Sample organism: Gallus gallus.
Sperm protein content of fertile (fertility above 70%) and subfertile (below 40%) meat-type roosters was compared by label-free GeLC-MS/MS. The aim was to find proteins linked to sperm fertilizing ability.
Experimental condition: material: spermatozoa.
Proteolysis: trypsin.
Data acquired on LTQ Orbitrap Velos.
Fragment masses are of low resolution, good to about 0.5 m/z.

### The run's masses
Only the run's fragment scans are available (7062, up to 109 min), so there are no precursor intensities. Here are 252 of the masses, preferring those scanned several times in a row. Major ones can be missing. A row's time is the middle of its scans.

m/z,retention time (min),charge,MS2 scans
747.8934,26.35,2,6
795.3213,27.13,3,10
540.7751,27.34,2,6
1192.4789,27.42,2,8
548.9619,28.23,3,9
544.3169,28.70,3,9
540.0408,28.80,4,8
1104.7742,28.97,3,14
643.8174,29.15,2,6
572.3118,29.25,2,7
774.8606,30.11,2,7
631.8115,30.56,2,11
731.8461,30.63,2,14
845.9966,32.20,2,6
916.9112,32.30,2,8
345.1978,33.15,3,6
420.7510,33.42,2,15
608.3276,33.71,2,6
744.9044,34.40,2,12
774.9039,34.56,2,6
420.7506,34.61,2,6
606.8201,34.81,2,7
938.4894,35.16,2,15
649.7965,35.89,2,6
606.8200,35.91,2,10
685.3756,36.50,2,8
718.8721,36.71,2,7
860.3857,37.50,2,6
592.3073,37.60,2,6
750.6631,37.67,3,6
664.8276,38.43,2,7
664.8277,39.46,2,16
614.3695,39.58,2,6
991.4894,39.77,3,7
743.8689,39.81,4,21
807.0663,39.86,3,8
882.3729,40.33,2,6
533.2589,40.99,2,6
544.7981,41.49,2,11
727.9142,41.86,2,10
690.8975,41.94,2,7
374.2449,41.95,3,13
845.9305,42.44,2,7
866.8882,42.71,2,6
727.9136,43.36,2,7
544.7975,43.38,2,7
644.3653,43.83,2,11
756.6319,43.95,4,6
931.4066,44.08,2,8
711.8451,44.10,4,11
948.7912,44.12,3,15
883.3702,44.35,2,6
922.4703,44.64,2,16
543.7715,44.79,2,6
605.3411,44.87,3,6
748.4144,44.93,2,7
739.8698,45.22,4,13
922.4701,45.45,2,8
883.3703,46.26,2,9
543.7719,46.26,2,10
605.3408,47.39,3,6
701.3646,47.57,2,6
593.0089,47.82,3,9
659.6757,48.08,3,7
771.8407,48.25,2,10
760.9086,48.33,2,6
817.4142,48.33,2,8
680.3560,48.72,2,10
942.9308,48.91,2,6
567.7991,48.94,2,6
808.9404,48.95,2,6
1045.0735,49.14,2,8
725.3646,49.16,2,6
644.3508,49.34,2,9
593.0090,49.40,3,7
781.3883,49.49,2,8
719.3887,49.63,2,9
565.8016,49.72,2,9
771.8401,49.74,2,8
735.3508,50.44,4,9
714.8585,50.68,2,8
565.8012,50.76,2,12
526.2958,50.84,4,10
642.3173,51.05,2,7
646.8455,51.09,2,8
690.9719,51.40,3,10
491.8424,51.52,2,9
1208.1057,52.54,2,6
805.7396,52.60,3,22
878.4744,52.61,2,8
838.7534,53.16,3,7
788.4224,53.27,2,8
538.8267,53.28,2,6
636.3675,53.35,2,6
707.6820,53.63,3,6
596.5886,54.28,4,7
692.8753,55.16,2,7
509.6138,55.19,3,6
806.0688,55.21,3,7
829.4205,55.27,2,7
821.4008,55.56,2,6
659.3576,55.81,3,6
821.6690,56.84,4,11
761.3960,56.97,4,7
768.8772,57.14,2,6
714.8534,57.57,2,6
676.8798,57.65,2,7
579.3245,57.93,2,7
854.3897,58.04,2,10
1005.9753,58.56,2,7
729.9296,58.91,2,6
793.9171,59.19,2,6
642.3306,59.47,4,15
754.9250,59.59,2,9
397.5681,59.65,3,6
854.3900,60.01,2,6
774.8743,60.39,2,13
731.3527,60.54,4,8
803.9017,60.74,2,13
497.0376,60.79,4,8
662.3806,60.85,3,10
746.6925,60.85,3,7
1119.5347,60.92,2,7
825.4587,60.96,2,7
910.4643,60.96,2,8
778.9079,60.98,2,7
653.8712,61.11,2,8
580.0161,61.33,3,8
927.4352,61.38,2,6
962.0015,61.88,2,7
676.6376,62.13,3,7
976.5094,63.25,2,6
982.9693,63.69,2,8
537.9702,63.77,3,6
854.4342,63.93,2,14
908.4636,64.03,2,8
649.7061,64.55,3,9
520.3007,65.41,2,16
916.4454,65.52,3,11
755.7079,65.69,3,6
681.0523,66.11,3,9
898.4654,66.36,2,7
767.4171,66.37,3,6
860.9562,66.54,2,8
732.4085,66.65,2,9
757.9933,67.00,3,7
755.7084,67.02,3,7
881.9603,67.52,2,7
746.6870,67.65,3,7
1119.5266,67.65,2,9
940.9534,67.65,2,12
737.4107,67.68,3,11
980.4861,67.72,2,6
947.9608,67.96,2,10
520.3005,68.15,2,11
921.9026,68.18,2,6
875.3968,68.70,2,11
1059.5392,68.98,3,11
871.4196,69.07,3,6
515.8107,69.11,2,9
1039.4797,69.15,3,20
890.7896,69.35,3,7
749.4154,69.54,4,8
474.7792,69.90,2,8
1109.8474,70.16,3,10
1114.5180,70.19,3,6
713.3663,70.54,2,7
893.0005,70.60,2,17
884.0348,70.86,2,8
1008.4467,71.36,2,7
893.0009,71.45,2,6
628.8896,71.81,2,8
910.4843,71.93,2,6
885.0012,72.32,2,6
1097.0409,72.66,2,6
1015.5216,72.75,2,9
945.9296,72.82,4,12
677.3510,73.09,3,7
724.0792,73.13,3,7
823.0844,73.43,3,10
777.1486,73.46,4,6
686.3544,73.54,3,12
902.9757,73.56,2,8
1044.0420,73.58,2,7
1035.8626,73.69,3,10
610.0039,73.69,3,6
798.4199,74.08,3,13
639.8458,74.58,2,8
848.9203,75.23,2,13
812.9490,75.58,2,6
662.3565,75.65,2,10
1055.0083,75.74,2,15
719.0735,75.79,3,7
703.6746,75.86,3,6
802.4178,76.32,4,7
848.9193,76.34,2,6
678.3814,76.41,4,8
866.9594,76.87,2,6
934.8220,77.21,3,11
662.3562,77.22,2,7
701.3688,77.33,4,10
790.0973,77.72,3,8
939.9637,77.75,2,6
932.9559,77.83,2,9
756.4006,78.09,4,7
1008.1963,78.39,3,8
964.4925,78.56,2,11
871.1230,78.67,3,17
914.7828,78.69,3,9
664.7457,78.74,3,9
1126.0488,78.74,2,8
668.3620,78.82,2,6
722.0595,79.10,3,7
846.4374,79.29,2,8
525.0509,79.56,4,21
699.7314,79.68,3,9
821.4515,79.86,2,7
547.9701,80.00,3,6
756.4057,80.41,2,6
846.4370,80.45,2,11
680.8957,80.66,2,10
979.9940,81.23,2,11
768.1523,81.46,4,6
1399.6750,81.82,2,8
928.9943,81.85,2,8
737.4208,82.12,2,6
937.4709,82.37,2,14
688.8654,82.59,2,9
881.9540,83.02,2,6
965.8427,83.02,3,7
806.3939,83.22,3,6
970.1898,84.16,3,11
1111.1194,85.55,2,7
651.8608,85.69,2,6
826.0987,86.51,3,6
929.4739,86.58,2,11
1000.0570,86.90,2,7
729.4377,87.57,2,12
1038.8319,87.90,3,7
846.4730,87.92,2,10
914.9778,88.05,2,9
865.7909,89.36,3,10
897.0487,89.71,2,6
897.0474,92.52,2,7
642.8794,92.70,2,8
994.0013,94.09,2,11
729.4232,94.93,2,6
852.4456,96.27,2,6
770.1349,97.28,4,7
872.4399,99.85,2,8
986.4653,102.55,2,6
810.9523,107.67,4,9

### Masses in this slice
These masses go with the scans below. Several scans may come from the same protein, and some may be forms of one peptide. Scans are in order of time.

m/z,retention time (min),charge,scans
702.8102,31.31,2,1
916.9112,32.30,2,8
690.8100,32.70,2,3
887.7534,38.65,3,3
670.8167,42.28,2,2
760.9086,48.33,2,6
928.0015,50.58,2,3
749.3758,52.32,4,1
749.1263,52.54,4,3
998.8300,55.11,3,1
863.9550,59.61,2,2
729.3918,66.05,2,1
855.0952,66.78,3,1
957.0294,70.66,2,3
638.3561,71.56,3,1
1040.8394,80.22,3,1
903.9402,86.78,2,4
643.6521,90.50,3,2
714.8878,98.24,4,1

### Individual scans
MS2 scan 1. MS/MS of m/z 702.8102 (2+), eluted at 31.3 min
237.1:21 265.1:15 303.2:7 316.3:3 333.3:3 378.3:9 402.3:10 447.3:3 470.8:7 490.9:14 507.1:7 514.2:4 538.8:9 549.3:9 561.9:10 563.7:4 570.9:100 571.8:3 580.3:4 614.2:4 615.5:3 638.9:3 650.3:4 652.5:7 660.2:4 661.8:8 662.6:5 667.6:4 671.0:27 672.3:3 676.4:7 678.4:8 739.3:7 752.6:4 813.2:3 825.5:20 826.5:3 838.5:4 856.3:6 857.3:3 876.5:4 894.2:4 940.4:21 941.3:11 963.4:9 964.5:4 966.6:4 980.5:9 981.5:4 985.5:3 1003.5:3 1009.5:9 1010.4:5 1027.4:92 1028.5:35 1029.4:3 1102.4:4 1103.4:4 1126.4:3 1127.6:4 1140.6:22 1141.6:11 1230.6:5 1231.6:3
Identified fragments: 303.2 -> y2 | 402.3 -> y3 | 549.3 -> y4 | 678.4 -> y5 | 825.5 -> y6 | 940.4 -> y7 | 470.8 -> y7^2 | 1027.4 -> y8 | 1140.6 -> y9 | 570.9 -> y9^2 | 652.5 -> y10^2 | 265.1 -> b2 | 378.3 -> b3 | 580.3 -> b5 | 856.3 -> b7 | 1003.5 -> b8 | 1102.4 -> b9 | 1230.6 -> b10 | 1009.5 -> y8-18 | 561.9 -> y9-18^2 | 447.3 -> b4-18 | 985.5 -> b8-18 | 237.1 -> a2 | 826.5 -> y6+i | 857.3 -> b7+i | 941.3 -> y7+i | 1028.5 -> y8+i | 1141.6 -> y9+i | 1231.6 -> b10+i
Rank 1: TYISDM[Oxidation]EM[Oxidation]VQR 99%
Protein: Mitochondria-eating protein (SPATA18, E1BW58)

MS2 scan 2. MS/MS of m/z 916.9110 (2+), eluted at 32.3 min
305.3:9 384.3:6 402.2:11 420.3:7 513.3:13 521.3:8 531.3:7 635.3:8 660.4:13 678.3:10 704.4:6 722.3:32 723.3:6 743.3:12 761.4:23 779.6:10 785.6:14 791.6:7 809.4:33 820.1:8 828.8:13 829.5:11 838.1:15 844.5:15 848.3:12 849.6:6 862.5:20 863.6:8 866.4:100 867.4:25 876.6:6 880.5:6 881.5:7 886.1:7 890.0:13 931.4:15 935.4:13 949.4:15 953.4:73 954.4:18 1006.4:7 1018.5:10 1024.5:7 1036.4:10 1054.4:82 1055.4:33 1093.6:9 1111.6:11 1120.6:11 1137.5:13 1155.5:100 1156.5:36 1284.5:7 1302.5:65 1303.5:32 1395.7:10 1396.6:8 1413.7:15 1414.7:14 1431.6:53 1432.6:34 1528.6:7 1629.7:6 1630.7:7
Identified fragments: 305.3 -> y3 | 420.3 -> y4 | 521.3 -> y5 | 635.3 -> y6 | 722.3 -> y7 | 809.4 -> y8 | 866.4 -> y9 | 953.4 -> y10 | 1054.4 -> y11 | 1155.5 -> y12 | 1302.5 -> y13 | 1431.6 -> y14 | 838.1 -> y17^2 | 402.2 -> b5 | 531.3 -> b6 | 678.3 -> b7 | 880.5 -> b9 | 1024.5 -> b11 | 1111.6 -> b12 | 1413.7 -> b15 | 1528.6 -> b16 | 1629.7 -> b17 | 704.4 -> y7-18 | 848.3 -> y9-18 | 935.4 -> y10-18 | 1036.4 -> y11-18 | 1137.5 -> y12-18 | 384.3 -> b5-18 | 513.3 -> b6-18 | 660.4 -> b7-18 | 761.4 -> b8-18 | 862.5 -> b9-18 | 949.4 -> b10-18 | 1006.4 -> b11-18 | 1093.6 -> b12-18 | 1395.7 -> b15-18 | 723.3 -> y7+i | 863.6 -> b9-18+i | 867.4 -> y9+i | 954.4 -> y10+i | 1055.4 -> y11+i | 1156.5 -> y12+i | 1303.5 -> y13+i | 1414.7 -> b15+i | 1432.6 -> y14+i | 1630.7 -> b17+i
Rank 1: SASGVEFTTSGSSNTDTGK 99%
Protein: Non-selective voltage-gated ion channel VDAC2 (VDAC2, A0A8V0ZV58)

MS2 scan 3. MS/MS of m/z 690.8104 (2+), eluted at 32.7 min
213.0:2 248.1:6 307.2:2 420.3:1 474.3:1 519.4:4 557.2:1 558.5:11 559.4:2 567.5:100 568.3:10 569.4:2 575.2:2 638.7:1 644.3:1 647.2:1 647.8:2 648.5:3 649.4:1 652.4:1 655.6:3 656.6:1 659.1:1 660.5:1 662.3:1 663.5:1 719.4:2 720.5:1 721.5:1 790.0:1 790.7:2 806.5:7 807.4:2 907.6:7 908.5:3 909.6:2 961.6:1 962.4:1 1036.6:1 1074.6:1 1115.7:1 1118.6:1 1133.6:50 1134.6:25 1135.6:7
Identified fragments: 420.3 -> y3 | 519.4 -> y4 | 648.5 -> y5 | 719.4 -> y6 | 806.5 -> y7 | 907.6 -> y8 | 1133.6 -> y10 | 567.5 -> y10^2 | 248.1 -> b2 | 662.3 -> b6 | 558.5 -> y10-18^2 | 649.4 -> y5+i | 720.5 -> y6+i | 807.4 -> y7+i | 908.5 -> y8+i | 1134.6 -> y10+i
Rank 1: SC[Carbamidomethyl]PETSAEVLC[Carbamidomethyl]K 99%
Protein: Peroxisomal carnitine O-octanoyltransferase (CROT, A0A8V0XIT0)

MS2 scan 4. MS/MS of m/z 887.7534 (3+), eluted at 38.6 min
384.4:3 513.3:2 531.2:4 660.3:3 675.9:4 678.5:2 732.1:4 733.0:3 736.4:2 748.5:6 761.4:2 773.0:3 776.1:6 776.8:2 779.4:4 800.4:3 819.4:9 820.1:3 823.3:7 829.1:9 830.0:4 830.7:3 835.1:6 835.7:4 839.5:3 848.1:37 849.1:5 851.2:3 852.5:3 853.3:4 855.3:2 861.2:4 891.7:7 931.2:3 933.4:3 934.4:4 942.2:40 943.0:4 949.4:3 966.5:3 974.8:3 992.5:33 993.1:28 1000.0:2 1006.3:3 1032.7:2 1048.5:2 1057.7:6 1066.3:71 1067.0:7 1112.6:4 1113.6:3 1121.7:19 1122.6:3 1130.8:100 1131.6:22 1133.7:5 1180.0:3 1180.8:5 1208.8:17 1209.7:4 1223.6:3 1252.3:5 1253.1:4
Compared with scan 2, this peptide measures about 828.43 Da heavier. Shared peaks include scan 2's b6. Moved by the same mass, divided by the ion's charge: that scan's y3 to 1133.7 (y11 here), y17^2 to 1252.3 (y25^2 here).
Identified fragments: 748.5 -> y7 | 1032.7 -> y10 | 1133.7 -> y11 | 776.1 -> y15^2 | 819.4 -> y16^2 | 848.1 -> y17^2 | 891.7 -> y18^2 | 942.2 -> y19^2 | 992.5 -> y20^2 | 1066.3 -> y21^2 | 1130.8 -> y22^2 | 1208.8 -> y24^2 | 1252.3 -> y25^2 | 531.2 -> b6 | 779.4 -> b8 | 1121.7 -> y22-18^2 | 660.3 -> b7-18 | 761.4 -> b8-18
Rank 1: SASGVEFTTSGSSNTDTGKVNGSLETK 99%
Protein: Non-selective voltage-gated ion channel VDAC2 (VDAC2, A0A8V0ZV58)

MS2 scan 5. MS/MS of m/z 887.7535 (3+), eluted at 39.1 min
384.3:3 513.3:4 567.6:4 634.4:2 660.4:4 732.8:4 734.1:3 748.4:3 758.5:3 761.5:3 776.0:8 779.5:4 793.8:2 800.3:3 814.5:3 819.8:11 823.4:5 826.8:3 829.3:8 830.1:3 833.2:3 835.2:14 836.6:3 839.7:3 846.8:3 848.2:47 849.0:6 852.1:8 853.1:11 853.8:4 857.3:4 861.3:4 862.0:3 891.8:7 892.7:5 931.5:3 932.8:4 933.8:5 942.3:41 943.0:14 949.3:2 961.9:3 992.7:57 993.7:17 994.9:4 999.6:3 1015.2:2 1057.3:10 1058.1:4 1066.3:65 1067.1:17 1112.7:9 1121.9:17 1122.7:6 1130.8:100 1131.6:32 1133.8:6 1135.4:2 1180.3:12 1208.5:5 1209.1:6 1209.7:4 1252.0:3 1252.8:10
The same precursor as scan 4 and at about the same time. The peaks in common include scan 4's y7, y15^2, y16^2, y17^2, y19^2, y20^2, y21^2 and y22^2.
Identified fragments: 634.4 -> y6 | 748.4 -> y7 | 776.0 -> y15^2 | 819.8 -> y16^2 | 848.2 -> y17^2 | 942.3 -> y19^2 | 992.7 -> y20^2 | 1066.3 -> y21^2 | 1130.8 -> y22^2 | 1180.3 -> y23^2 | 779.5 -> b8 | 1057.3 -> y21-18^2 | 829.3 -> y8-18 or y25-18^3 | 835.2 -> y25^3 or b18-18^2 | 853.1 -> y26-18^3 or y26-17^3 | 1121.9 -> y22-18^2 or y22-17^2
Rank 1: SASGVEFTTSGSSNTDTGKVNGSLETK 99%
Protein: Non-selective voltage-gated ion channel VDAC2 (VDAC2, A0A8V0ZV58)

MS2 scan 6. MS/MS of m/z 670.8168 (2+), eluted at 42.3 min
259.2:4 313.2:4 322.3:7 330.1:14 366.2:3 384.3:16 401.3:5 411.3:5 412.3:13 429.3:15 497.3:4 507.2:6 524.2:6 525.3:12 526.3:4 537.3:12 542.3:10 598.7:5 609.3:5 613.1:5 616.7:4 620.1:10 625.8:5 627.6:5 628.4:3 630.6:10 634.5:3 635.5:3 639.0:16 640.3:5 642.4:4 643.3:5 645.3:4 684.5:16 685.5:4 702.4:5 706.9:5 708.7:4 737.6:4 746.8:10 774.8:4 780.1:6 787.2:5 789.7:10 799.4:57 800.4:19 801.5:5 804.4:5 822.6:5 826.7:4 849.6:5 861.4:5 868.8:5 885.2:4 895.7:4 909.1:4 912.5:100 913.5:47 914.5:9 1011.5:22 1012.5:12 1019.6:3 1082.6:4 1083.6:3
Identified fragments: 322.3 -> y2 | 537.3 -> y4 | 684.5 -> y5 | 799.4 -> y6 | 912.5 -> y7 | 1011.5 -> y8 | 1082.6 -> y9 | 259.2 -> b3 | 330.1 -> b4 | 429.3 -> b5 | 542.3 -> b6 | 804.4 -> b8 | 1019.6 -> b10 | 313.2 -> b4-17 | 411.3 -> b5-18 | 412.3 -> b5-17 | 524.2 -> b6-18 | 525.3 -> b6-17 | 640.3 -> b7-17 | 401.3 -> a5 | 526.3 -> b6-17+i | 685.5 -> y5+i | 800.4 -> y6+i | 913.5 -> y7+i | 1012.5 -> y8+i | 1083.6 -> y9+i
Rank 1: SGNAVLDM[Oxidation]SQFR 99%
Protein: Peroxisomal carnitine O-octanoyltransferase (CROT, A0A8V0XIT0)

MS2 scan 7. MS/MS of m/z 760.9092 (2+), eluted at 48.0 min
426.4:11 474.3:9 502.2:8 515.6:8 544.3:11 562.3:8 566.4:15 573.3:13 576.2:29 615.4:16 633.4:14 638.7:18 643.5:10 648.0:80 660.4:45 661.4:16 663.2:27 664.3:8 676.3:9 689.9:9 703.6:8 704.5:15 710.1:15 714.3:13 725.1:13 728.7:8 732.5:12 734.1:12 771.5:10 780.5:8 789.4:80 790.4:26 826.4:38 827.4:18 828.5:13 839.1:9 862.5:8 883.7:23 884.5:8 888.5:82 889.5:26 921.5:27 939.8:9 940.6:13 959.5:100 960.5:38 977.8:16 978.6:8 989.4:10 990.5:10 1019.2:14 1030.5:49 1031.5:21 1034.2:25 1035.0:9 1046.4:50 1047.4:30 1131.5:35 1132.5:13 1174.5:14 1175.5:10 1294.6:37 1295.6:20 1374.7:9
Identified fragments: 426.4 -> y4 | 573.3 -> y5 | 660.4 -> y6 | 789.4 -> y7 | 888.5 -> y8 | 959.5 -> y9 | 1030.5 -> y10 | 515.6 -> y10^2 | 1131.5 -> y11 | 566.4 -> y11^2 | 1294.6 -> y12 | 648.0 -> y12^2 | 704.5 -> y13^2 | 562.3 -> b5 | 633.4 -> b6 | 732.5 -> b7 | 1374.7 -> b13 | 544.3 -> b5-18 | 615.4 -> b6-18 | 714.3 -> b7-18 | 661.4 -> y6+i | 790.4 -> y7+i | 889.5 -> y8+i | 960.5 -> y9+i | 1031.5 -> y10+i | 1132.5 -> y11+i | 1295.6 -> y12+i
Rank 1: IIYTAAVESFHAAK 99%
Protein: Mitochondria-eating protein (SPATA18, E1BW58)

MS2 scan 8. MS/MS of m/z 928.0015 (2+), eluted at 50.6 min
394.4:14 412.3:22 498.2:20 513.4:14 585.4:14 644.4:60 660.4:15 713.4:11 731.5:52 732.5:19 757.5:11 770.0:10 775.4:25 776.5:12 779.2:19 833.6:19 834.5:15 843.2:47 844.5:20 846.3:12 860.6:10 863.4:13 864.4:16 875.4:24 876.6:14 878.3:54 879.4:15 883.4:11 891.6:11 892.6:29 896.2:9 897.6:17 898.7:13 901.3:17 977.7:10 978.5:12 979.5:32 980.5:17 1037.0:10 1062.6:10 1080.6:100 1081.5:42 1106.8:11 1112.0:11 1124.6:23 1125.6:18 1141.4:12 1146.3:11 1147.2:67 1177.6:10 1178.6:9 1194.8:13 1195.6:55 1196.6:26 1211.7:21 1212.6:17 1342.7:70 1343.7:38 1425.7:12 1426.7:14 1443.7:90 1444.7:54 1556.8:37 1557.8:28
Identified fragments: 644.4 -> y6 | 731.5 -> y7 | 878.3 -> y8 | 979.5 -> y9 | 1080.6 -> y10 | 1195.6 -> y11 | 1342.7 -> y12 | 1443.7 -> y13 | 1556.8 -> y14 | 779.2 -> y14^2 | 843.2 -> y15^2 | 412.3 -> b4 | 513.4 -> b5 | 660.4 -> b6 | 775.4 -> b7 | 1124.6 -> b10 | 1211.7 -> b11 | 1062.6 -> y10-18 | 1177.6 -> y11-18 | 1426.7 -> y13-17 | 394.4 -> b4-18 | 757.5 -> b7-18 | 713.4 -> y7-18 or y13-18^2 | 732.5 -> y7+i | 776.5 -> b7+i | 879.4 -> y8+i | 980.5 -> y9+i | 1081.5 -> y10+i | 1125.6 -> b10+i | 1196.6 -> y11+i | 1212.6 -> b11+i | 1343.7 -> y12+i | 1444.7 -> y13+i | 1557.8 -> y14+i
Rank 1: GLKLTFDTTFSPNTGKK 99%
Protein: Non-selective voltage-gated ion channel VDAC2 (VDAC2, A0A8V0ZV58)

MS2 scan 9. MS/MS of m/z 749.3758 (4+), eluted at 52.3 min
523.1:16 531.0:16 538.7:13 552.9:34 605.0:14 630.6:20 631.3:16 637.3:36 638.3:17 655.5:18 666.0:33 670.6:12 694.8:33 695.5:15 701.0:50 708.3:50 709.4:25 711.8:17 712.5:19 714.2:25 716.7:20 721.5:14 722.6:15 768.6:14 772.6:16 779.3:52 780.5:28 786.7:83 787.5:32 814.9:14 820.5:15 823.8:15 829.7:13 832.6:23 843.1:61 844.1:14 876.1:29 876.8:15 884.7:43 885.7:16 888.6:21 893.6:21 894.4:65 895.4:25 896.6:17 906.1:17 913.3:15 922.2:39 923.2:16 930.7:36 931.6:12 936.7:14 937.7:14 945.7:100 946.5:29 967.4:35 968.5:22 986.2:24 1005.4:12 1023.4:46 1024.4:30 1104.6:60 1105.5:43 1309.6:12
Identified fragments: 523.1 -> y4 | 637.3 -> y5 | 708.3 -> y6 | 779.3 -> y7 | 894.4 -> y8 | 1023.4 -> y9 | 605.0 -> y11^2 | 1309.6 -> y12 | 655.5 -> y12^2 | 711.8 -> y13^2 | 768.6 -> y14^2 | 832.6 -> y15^2 | 945.7 -> y17^2 | 820.5 -> b7 | 967.4 -> b8 | 1104.6 -> b9 | 552.9 -> b9^2 | 666.0 -> b11^2 | 843.1 -> b14^2 | 893.6 -> b15^2 | 922.2 -> b16^2 | 986.2 -> b17^2 | 701.0 -> b18^3 | 786.7 -> b13^2 or b21^3 | 638.3 -> y5+i | 709.4 -> y6+i | 780.5 -> y7+i | 895.4 -> y8+i | 968.5 -> b8+i | 1024.4 -> y9+i | 1105.5 -> b9+i
Rank 1: TGTYRQLFHPEQLITGKEDAANNYAR via the M+1 peak 85%; else something unlisted 15%
Protein: Tubulin alpha chain (TUBA3E, F1NWX0)

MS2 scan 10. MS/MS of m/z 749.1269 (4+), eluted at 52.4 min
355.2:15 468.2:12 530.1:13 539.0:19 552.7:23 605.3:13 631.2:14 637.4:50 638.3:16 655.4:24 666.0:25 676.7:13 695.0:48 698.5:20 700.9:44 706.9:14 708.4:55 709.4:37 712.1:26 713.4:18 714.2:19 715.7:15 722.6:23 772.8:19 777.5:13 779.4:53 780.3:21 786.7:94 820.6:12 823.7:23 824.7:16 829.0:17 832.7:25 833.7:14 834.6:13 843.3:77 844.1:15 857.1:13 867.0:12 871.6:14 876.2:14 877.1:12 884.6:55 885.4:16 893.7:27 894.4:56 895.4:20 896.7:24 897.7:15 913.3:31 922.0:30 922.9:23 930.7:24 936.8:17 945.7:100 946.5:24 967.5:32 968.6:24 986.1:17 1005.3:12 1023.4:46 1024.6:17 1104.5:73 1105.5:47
Identified fragments: 637.4 -> y5 | 708.4 -> y6 | 779.4 -> y7 | 894.4 -> y8 | 1023.4 -> y9 | 655.4 -> y12^2 | 712.1 -> y13^2 | 832.7 -> y15^2 | 945.7 -> y17^2 | 820.6 -> b7 | 967.5 -> b8 | 1104.5 -> b9 | 666.0 -> b11^2 | 786.7 -> b13^2 | 843.3 -> b14^2 | 893.7 -> b15^2 | 922.0 -> b16^2 | 986.1 -> b17^2 | 700.9 -> b18^3 | 777.5 -> b13-18^2 | 884.6 -> b15-18^2 | 638.3 -> y5+i | 780.3 -> y7+i | 895.4 -> y8+i | 968.6 -> b8+i | 1024.6 -> y9+i | 1105.5 -> b9+i
Rank 1: TGTYRQLFHPEQLITGKEDAANNYAR 99%
Protein: Tubulin alpha chain (TUBA3E, F1NWX0)

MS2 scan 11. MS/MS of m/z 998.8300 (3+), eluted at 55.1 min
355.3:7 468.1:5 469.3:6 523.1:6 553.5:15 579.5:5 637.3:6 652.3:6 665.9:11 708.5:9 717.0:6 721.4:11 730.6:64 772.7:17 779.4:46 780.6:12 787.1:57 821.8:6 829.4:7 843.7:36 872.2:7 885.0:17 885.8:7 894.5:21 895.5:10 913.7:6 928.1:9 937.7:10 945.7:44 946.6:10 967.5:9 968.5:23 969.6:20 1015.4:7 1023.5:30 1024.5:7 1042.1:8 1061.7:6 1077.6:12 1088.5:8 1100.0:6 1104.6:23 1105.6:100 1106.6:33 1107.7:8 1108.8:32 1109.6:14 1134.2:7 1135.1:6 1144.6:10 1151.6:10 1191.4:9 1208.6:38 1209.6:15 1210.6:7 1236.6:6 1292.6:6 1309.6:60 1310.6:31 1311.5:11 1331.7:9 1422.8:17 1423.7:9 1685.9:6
Against scan 10, the neutral mass is about 0.99 Da heavier. Shared peaks include that scan's b13^2, b14^2, y5, y7, y8, y9 and y17^2.
Identified fragments: 637.3 -> y5 | 779.4 -> y7 | 894.5 -> y8 | 1023.5 -> y9 | 1151.6 -> y10 | 1208.6 -> y11 | 1309.6 -> y12 | 1422.8 -> y13 | 945.7 -> y17^2 | 579.5 -> b5 | 968.5 -> b8 | 1105.6 -> b9 | 553.5 -> b9^2 | 1331.7 -> b11 | 730.6 -> b12^2 | 787.1 -> b13^2 | 1685.9 -> b14 | 843.7 -> b14^2 | 1108.8 -> b19^2 | 1236.6 -> b22^2 | 1292.6 -> y12-17 | 1088.5 -> b9-17 | 885.0 -> b15-18^2 | 913.7 -> b16-18^2 | 1042.1 -> b18-18^2 | 1077.6 -> a9 | 708.5 -> y6 or b6 | 780.6 -> y7+i | 895.5 -> y8+i | 1024.5 -> y9+i | 1106.6 -> b9+i | 1209.6 -> y11+i | 1310.6 -> y12+i | 1423.7 -> y13+i
Rank 1: TGTYRQ[Deamidated]LFHPEQLITGKEDAANNYAR 75%; else TGTYRQLFHPEQ[Deamidated]LITGKEDAANNYAR 10%; else something unlisted 15%
The site of the modification is ambiguous.
Protein: Tubulin alpha chain (TUBA3E, F1NWX0)

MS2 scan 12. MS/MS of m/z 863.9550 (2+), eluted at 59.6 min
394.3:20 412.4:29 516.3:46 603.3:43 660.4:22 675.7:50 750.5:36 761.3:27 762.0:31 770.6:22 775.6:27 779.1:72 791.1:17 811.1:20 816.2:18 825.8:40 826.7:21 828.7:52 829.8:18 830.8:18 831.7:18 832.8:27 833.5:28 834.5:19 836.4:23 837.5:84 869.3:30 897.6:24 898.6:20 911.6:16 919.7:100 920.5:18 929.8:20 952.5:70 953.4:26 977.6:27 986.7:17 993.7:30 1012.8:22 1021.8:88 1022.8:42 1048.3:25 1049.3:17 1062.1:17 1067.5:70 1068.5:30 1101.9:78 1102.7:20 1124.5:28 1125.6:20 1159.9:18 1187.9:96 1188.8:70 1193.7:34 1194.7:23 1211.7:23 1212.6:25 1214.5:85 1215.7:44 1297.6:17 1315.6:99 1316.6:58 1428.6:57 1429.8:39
Against scan 8, this peptide measures about 128.09 Da lighter. The peaks in common include that scan's b4, b6, b10 and b11. Moved by the same mass: scan 8's y6 to 516.3 (y5 here), y7 to 603.3 (y6 here), y8 to 750.5 (y7 here), y10 to 952.5 (y9 here), y11 to 1067.5 (y10 here).
Identified fragments: 516.3 -> y5 | 603.3 -> y6 | 750.5 -> y7 | 952.5 -> y9 | 1067.5 -> y10 | 1214.5 -> y11 | 1315.6 -> y12 | 1428.6 -> y13 | 779.1 -> y14^2 | 412.4 -> b4 | 660.4 -> b6 | 977.6 -> b9 | 1124.5 -> b10 | 1211.7 -> b11 | 791.1 -> b15^2 | 1297.6 -> y12-18 | 394.3 -> b4-18 | 953.4 -> y9+i | 1068.5 -> y10+i | 1125.6 -> b10+i | 1215.7 -> y11+i | 1316.6 -> y12+i | 1429.8 -> y13+i
Rank 1: GLKLTFDTTFSPNTGK 99%
Protein: Non-selective voltage-gated ion channel VDAC2 (VDAC2, A0A8V0ZV58)

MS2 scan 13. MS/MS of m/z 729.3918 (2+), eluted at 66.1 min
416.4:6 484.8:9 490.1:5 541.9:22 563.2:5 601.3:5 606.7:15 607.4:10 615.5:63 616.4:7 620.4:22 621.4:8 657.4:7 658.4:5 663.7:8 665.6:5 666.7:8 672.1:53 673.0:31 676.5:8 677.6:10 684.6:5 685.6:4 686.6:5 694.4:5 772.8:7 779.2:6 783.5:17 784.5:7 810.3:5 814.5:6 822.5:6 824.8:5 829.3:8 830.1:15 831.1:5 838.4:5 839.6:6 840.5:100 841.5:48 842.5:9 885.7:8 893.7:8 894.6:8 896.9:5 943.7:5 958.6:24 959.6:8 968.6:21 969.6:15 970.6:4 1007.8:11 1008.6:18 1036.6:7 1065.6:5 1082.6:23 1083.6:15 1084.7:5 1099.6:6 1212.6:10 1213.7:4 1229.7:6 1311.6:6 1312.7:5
Identified fragments: 416.4 -> y4 | 563.2 -> y5 | 620.4 -> y6 | 783.5 -> y7 | 840.5 -> y8 | 968.6 -> y9 | 484.8 -> y9^2 | 1082.6 -> y10 | 541.9 -> y10^2 | 1229.7 -> y11 | 615.5 -> y11^2 | 672.1 -> y12^2 | 490.1 -> b4 | 838.4 -> b7 | 1099.6 -> b10 | 1212.6 -> b11 | 1311.6 -> b12 | 1065.6 -> y10-17 | 601.3 -> b5-17 | 657.4 -> b6-18 | 621.4 -> y6+i | 784.5 -> y7+i | 841.5 -> y8+i | 969.6 -> y9+i | 1083.6 -> y10+i | 1213.7 -> b11+i | 1312.7 -> b12+i
Rank 1: DIFNKGYGFGLVK 99%
Protein: Non-selective voltage-gated ion channel VDAC2 (VDAC2, A0A8V0ZV58)

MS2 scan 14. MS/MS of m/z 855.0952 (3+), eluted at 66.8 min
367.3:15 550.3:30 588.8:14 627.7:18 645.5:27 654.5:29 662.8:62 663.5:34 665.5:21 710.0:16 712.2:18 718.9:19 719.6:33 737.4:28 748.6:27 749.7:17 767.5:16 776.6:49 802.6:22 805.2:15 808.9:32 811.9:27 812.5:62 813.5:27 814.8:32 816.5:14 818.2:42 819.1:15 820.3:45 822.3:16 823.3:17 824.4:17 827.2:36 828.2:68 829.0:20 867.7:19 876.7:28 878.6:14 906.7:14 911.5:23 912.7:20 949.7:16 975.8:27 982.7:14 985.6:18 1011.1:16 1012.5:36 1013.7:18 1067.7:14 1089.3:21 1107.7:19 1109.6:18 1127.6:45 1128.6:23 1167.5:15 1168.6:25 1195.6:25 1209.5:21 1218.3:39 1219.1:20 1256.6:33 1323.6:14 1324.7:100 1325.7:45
Identified fragments: 550.3 -> y4 | 665.5 -> y5 | 911.5 -> y7 | 1012.5 -> y8 | 1127.6 -> y9 | 1256.6 -> y10 | 982.7 -> y17^2 | 1011.1 -> y18^2 | 1067.7 -> y19^2 | 1167.5 -> y21^2 | 1218.3 -> y22^2 | 737.4 -> b7 | 824.4 -> b8 | 1107.7 -> b11 | 654.5 -> b13^2 | 718.9 -> b14^2 | 776.6 -> b15^2 | 827.2 -> b16^2 | 876.7 -> b17^2 | 1089.3 -> b20^2 | 1109.6 -> y9-18 | 645.5 -> b13-18^2 | 710.0 -> b14-18^2 | 767.5 -> b15-18^2 | 818.2 -> b16-18^2 | 812.5 -> y6 or y22^3 | 1013.7 -> y8+i | 1128.6 -> y9+i
Rank 1: KTLSIGHSGPESLEDTVM[Oxidation]DYIVR 99%
Protein: Mitochondria-eating protein (SPATA18, E1BW58)

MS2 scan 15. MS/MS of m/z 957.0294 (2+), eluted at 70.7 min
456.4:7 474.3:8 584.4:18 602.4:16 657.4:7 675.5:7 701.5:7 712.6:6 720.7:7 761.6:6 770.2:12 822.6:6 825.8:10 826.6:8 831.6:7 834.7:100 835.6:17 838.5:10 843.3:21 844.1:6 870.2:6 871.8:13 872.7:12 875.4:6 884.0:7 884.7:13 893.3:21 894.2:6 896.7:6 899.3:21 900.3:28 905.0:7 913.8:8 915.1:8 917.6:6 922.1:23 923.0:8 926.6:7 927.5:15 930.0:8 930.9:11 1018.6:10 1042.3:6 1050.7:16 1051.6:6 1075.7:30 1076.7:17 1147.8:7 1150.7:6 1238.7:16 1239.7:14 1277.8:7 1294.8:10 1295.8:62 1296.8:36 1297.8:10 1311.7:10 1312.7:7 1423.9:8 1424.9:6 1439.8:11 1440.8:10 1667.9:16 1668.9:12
Compared with scan 13, this peptide measures about 455.28 Da heavier. Shared peaks include that scan's b7 and b12. Shifted by that mass: scan 13's b11 to 1667.9 (b15 here), y4 to 871.8 (y8 here), y5 to 1018.6 (y9 here), y6 to 1075.7 (y10 here), y7 to 1238.7 (y11 here).
Identified fragments: 474.3 -> y4 | 602.4 -> y5 | 701.5 -> y6 | 871.8 -> y8 | 1018.6 -> y9 | 1075.7 -> y10 | 1238.7 -> y11 | 1295.8 -> y12 | 1423.9 -> y13 | 712.6 -> y13^2 | 843.3 -> y15^2 | 675.5 -> b6 | 838.5 -> b7 | 1311.7 -> b12 | 1439.8 -> b13 | 1667.9 -> b15 | 834.7 -> b15^2 | 884.0 -> b16^2 | 456.4 -> y4-18 | 584.4 -> y5-18 | 1277.8 -> y12-18 | 657.4 -> b6-18 | 1294.8 -> b12-17 | 1076.7 -> y10+i | 1239.7 -> y11+i | 1296.8 -> y12+i | 1312.7 -> b12+i | 1424.9 -> y13+i | 1440.8 -> b13+i | 1668.9 -> b15+i
Rank 1: DIFNKGYGFGLVKLDVK 99%
Protein: Non-selective voltage-gated ion channel VDAC2 (VDAC2, A0A8V0ZV58)

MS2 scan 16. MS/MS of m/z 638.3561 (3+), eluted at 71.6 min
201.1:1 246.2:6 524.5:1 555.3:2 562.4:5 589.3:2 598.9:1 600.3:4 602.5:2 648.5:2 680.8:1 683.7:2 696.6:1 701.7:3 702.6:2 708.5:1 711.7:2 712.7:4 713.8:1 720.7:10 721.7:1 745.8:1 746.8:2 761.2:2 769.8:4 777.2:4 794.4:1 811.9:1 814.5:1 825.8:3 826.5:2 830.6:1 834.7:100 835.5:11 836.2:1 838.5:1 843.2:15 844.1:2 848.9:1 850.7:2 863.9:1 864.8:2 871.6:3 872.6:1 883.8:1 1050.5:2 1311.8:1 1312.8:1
The same neutral mass as scan 15, at another charge. Shared peaks include that scan's b15^2, y5, y6, y8, y13^2 and y15^2.
Identified fragments: 246.2 -> y2 | 602.5 -> y5 | 701.7 -> y6 | 871.6 -> y8 | 648.5 -> y12^2 | 712.7 -> y13^2 | 769.8 -> y14^2 | 843.2 -> y15^2 | 562.4 -> y15^3 | 720.7 -> b13^2 | 777.2 -> b14^2 | 834.7 -> b15^2 | 702.6 -> y6+i | 872.6 -> y8+i
Rank 1: DIFNKGYGFGLVKLDVK 99%
Protein: Non-selective voltage-gated ion channel VDAC2 (VDAC2, A0A8V0ZV58)

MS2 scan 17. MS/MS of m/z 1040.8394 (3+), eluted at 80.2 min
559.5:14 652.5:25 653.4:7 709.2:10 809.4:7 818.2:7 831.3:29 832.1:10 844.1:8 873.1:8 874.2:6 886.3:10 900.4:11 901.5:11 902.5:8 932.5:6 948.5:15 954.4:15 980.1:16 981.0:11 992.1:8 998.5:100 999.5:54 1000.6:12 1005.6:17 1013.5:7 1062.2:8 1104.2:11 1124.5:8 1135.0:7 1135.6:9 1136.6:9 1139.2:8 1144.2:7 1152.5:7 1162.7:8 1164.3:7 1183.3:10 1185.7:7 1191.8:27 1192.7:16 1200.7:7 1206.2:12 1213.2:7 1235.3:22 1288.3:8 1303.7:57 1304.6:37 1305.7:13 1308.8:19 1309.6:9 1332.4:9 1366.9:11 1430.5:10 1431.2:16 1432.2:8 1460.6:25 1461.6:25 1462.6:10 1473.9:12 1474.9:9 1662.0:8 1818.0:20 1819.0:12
Identified fragments: 1303.7 -> y11 | 652.5 -> y11^2 | 709.2 -> y12^2 | 954.4 -> y17^2 | 886.3 -> b9 | 809.4 -> b16^2 | 1818.0 -> b18 | 1139.2 -> b22^2 | 844.1 -> b17-18^2 | 900.4 -> b18-18^2 | 1304.6 -> y11+i | 1819.0 -> b18+i
Rank 1: GPLNSESSNQSLC[Carbamidomethyl]SVGSLSDKELETPEKK 45%; else something unlisted 55%
Protein: non-specific serine/threonine protein kinase (TLK2, A0A3Q2TUS7), if the peptide is right

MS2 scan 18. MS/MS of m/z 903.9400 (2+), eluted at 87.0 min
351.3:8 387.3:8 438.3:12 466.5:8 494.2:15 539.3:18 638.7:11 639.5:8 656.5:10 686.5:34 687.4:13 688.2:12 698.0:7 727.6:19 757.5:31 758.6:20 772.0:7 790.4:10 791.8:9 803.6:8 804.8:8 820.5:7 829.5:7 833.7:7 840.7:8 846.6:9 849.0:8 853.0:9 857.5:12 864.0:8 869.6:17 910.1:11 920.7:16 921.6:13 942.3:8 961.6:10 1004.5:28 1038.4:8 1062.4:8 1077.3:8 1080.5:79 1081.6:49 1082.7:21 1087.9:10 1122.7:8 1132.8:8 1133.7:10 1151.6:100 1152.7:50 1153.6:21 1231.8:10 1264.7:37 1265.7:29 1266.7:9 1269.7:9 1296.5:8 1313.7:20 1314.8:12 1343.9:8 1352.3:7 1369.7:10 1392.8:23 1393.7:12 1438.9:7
Identified fragments: 351.3 -> y3 | 438.3 -> y4 | 539.3 -> y5 | 686.5 -> y6 | 757.5 -> y7 | 920.7 -> y8 | 1080.5 -> y9 | 1151.6 -> y10 | 1264.7 -> y11 | 1392.8 -> y12 | 656.5 -> b6 | 727.6 -> b7 | 1369.7 -> b12 | 869.6 -> b8-18 | 1438.9 -> b13-18 | 387.3 -> a4 | 687.4 -> y6+i | 1081.6 -> y9+i | 1152.7 -> y10+i | 1265.7 -> y11+i | 1393.7 -> y12+i
Rank 1: VSDLQLAC[Carbamidomethyl]YAFTSFGK 99%
Protein: Peroxisomal carnitine O-octanoyltransferase (CROT, A0A8V0XIT0)

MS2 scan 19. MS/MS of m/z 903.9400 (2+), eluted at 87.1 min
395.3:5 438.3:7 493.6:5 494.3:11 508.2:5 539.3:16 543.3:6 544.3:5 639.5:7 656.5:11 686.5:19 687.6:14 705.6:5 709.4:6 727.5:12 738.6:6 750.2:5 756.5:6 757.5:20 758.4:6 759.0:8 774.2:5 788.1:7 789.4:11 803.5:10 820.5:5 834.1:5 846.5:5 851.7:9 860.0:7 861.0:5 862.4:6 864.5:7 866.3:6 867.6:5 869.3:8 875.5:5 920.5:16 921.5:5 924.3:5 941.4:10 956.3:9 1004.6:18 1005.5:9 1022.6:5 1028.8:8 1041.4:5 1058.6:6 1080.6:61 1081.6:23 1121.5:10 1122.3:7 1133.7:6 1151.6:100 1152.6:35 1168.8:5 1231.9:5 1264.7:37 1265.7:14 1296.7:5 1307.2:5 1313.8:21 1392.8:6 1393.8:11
Same precursor as scan 18 and at about the same time. Recurring here: scan 18's y5, y6, y7, y8, y9, y10, y11 and y12.
Identified fragments: 438.3 -> y4 | 539.3 -> y5 | 686.5 -> y6 | 757.5 -> y7 | 920.5 -> y8 | 1080.6 -> y9 | 1151.6 -> y10 | 1264.7 -> y11 | 1392.8 -> y12 | 543.3 -> b5 | 656.5 -> b6 | 727.5 -> b7 | 1121.5 -> b10 | 1133.7 -> y10-18 | 639.5 -> b6-17 | 709.4 -> b7-18 | 1022.6 -> a9 | 758.4 -> y7+i | 921.5 -> y8+i | 1081.6 -> y9+i | 1152.6 -> y10+i | 1265.7 -> y11+i
Rank 1: VSDLQLAC[Carbamidomethyl]YAFTSFGK 99%
Protein: Peroxisomal carnitine O-octanoyltransferase (CROT, A0A8V0XIT0)

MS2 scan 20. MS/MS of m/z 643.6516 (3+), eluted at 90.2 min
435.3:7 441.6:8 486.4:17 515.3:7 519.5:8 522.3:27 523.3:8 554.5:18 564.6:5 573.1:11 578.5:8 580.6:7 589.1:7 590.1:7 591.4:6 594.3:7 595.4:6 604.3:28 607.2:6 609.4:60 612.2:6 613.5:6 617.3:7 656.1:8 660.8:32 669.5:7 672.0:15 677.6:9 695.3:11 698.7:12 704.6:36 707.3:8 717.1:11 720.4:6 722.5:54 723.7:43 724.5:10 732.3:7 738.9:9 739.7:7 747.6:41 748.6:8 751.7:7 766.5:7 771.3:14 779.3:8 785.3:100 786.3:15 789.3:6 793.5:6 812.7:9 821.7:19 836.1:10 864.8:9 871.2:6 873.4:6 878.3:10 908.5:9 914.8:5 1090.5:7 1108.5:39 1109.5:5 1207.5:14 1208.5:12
Identified fragments: 435.3 -> y3 | 522.3 -> y4 | 609.4 -> y5 | 722.5 -> y6 | 771.3 -> y13^2 | 864.8 -> y15^2 | 908.5 -> y16^2 | 486.4 -> b5 | 1108.5 -> b10 | 1207.5 -> b11 | 604.3 -> b11^2 | 660.8 -> b12^2 | 704.6 -> b13^2 | 747.6 -> b14^2 | 878.3 -> b16^2 | 591.4 -> y5-18 | 1090.5 -> b10-18 | 695.3 -> b13-18^2 | 738.9 -> b14-18^2 | 523.3 -> y4+i | 1109.5 -> b10+i | 1208.5 -> b11+i
Rank 1: ISSTPEC[Carbamidomethyl]DFAVISSFIR 99%
Protein: Mitochondria-eating protein (SPATA18, E1BW58)

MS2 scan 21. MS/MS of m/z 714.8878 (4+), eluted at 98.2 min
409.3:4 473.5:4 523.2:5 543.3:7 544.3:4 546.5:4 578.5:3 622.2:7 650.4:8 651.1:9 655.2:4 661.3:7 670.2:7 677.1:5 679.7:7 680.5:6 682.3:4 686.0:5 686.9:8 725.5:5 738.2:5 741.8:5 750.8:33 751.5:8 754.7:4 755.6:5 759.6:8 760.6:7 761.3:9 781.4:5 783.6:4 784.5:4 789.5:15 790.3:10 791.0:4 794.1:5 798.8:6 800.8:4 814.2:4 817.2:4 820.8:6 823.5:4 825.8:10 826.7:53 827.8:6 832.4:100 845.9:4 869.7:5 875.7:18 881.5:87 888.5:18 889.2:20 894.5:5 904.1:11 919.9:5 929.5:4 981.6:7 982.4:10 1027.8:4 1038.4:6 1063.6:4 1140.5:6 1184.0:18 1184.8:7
Identified fragments: 750.8 -> y13^2 | 888.5 -> y15^2 | 981.6 -> y17^2 | 1184.0 -> y21^2 | 789.5 -> y21^3 | 881.5 -> y23^3 | 982.4 -> b9 | 904.1 -> b24^3 | 1063.6 -> b10-18 | 832.4 -> y14^2 or y22^3
Rank 1: NTFQSGFLSVLYSIGSKPLQIWDKK 99%
Protein: Cilia- and flagella-associated protein 20 (CFAP20, Q5ZHP3)

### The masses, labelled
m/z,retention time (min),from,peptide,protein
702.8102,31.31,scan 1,TYISDM[Oxidation]EM[Oxidation]VQR,SPATA18
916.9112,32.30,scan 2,SASGVEFTTSGSSNTDTGK,VDAC2
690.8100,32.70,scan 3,SC[Carbamidomethyl]PETSAEVLC[Carbamidomethyl]K,CROT
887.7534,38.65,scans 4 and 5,SASGVEFTTSGSSNTDTGKVNGSLETK,VDAC2
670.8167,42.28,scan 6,SGNAVLDM[Oxidation]SQFR,CROT
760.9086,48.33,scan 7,IIYTAAVESFHAAK,SPATA18
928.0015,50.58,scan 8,GLKLTFDTTFSPNTGKK,VDAC2
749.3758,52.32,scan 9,TGTYRQLFHPEQLITGKEDAANNYAR via the M+1 peak,TUBA3E
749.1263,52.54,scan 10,TGTYRQLFHPEQLITGKEDAANNYAR,TUBA3E
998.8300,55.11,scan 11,TGTYRQ[Deamidated]LFHPEQLITGKEDAANNYAR (site uncertain),TUBA3E
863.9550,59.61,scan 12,GLKLTFDTTFSPNTGK,VDAC2
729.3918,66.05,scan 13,DIFNKGYGFGLVK,VDAC2
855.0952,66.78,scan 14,KTLSIGHSGPESLEDTVM[Oxidation]DYIVR,SPATA18
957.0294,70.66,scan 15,DIFNKGYGFGLVKLDVK,VDAC2
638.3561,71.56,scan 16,DIFNKGYGFGLVKLDVK,VDAC2
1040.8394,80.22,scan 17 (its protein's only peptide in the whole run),GPLNSESSNQSLC[Carbamidomethyl]SVGSLSDKELETPEKK (only a guess),"TLK2, if the peptide is right (rests on one peptide)"
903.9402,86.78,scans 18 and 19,VSDLQLAC[Carbamidomethyl]YAFTSFGK,CROT
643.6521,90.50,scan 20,ISSTPEC[Carbamidomethyl]DFAVISSFIR,SPATA18
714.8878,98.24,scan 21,NTFQSGFLSVLYSIGSKPLQIWDKK,CFAP20

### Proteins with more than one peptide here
- Scans 1, 7, 14 and 20: 4 peptides of Mitochondria-eating protein (SPATA18, E1BW58). These scans cover residues 282-306, 318-340 and 364-380 of its 479 residues.
- Scans 2, 4, 5, 8, 12, 13, 15 and 16: 6 peptides of Non-selective voltage-gated ion channel VDAC2 (VDAC2, A0A8V0ZV58). These scans cover residues 49-65, 68-94 and 127-143 of its 316 residues.
- Scans 3, 6, 18 and 19: 3 peptides of Peroxisomal carnitine O-octanoyltransferase (CROT, A0A8V0XIT0). These scans cover residues 149-160, 391-406 and 583-594 of its 612 residues.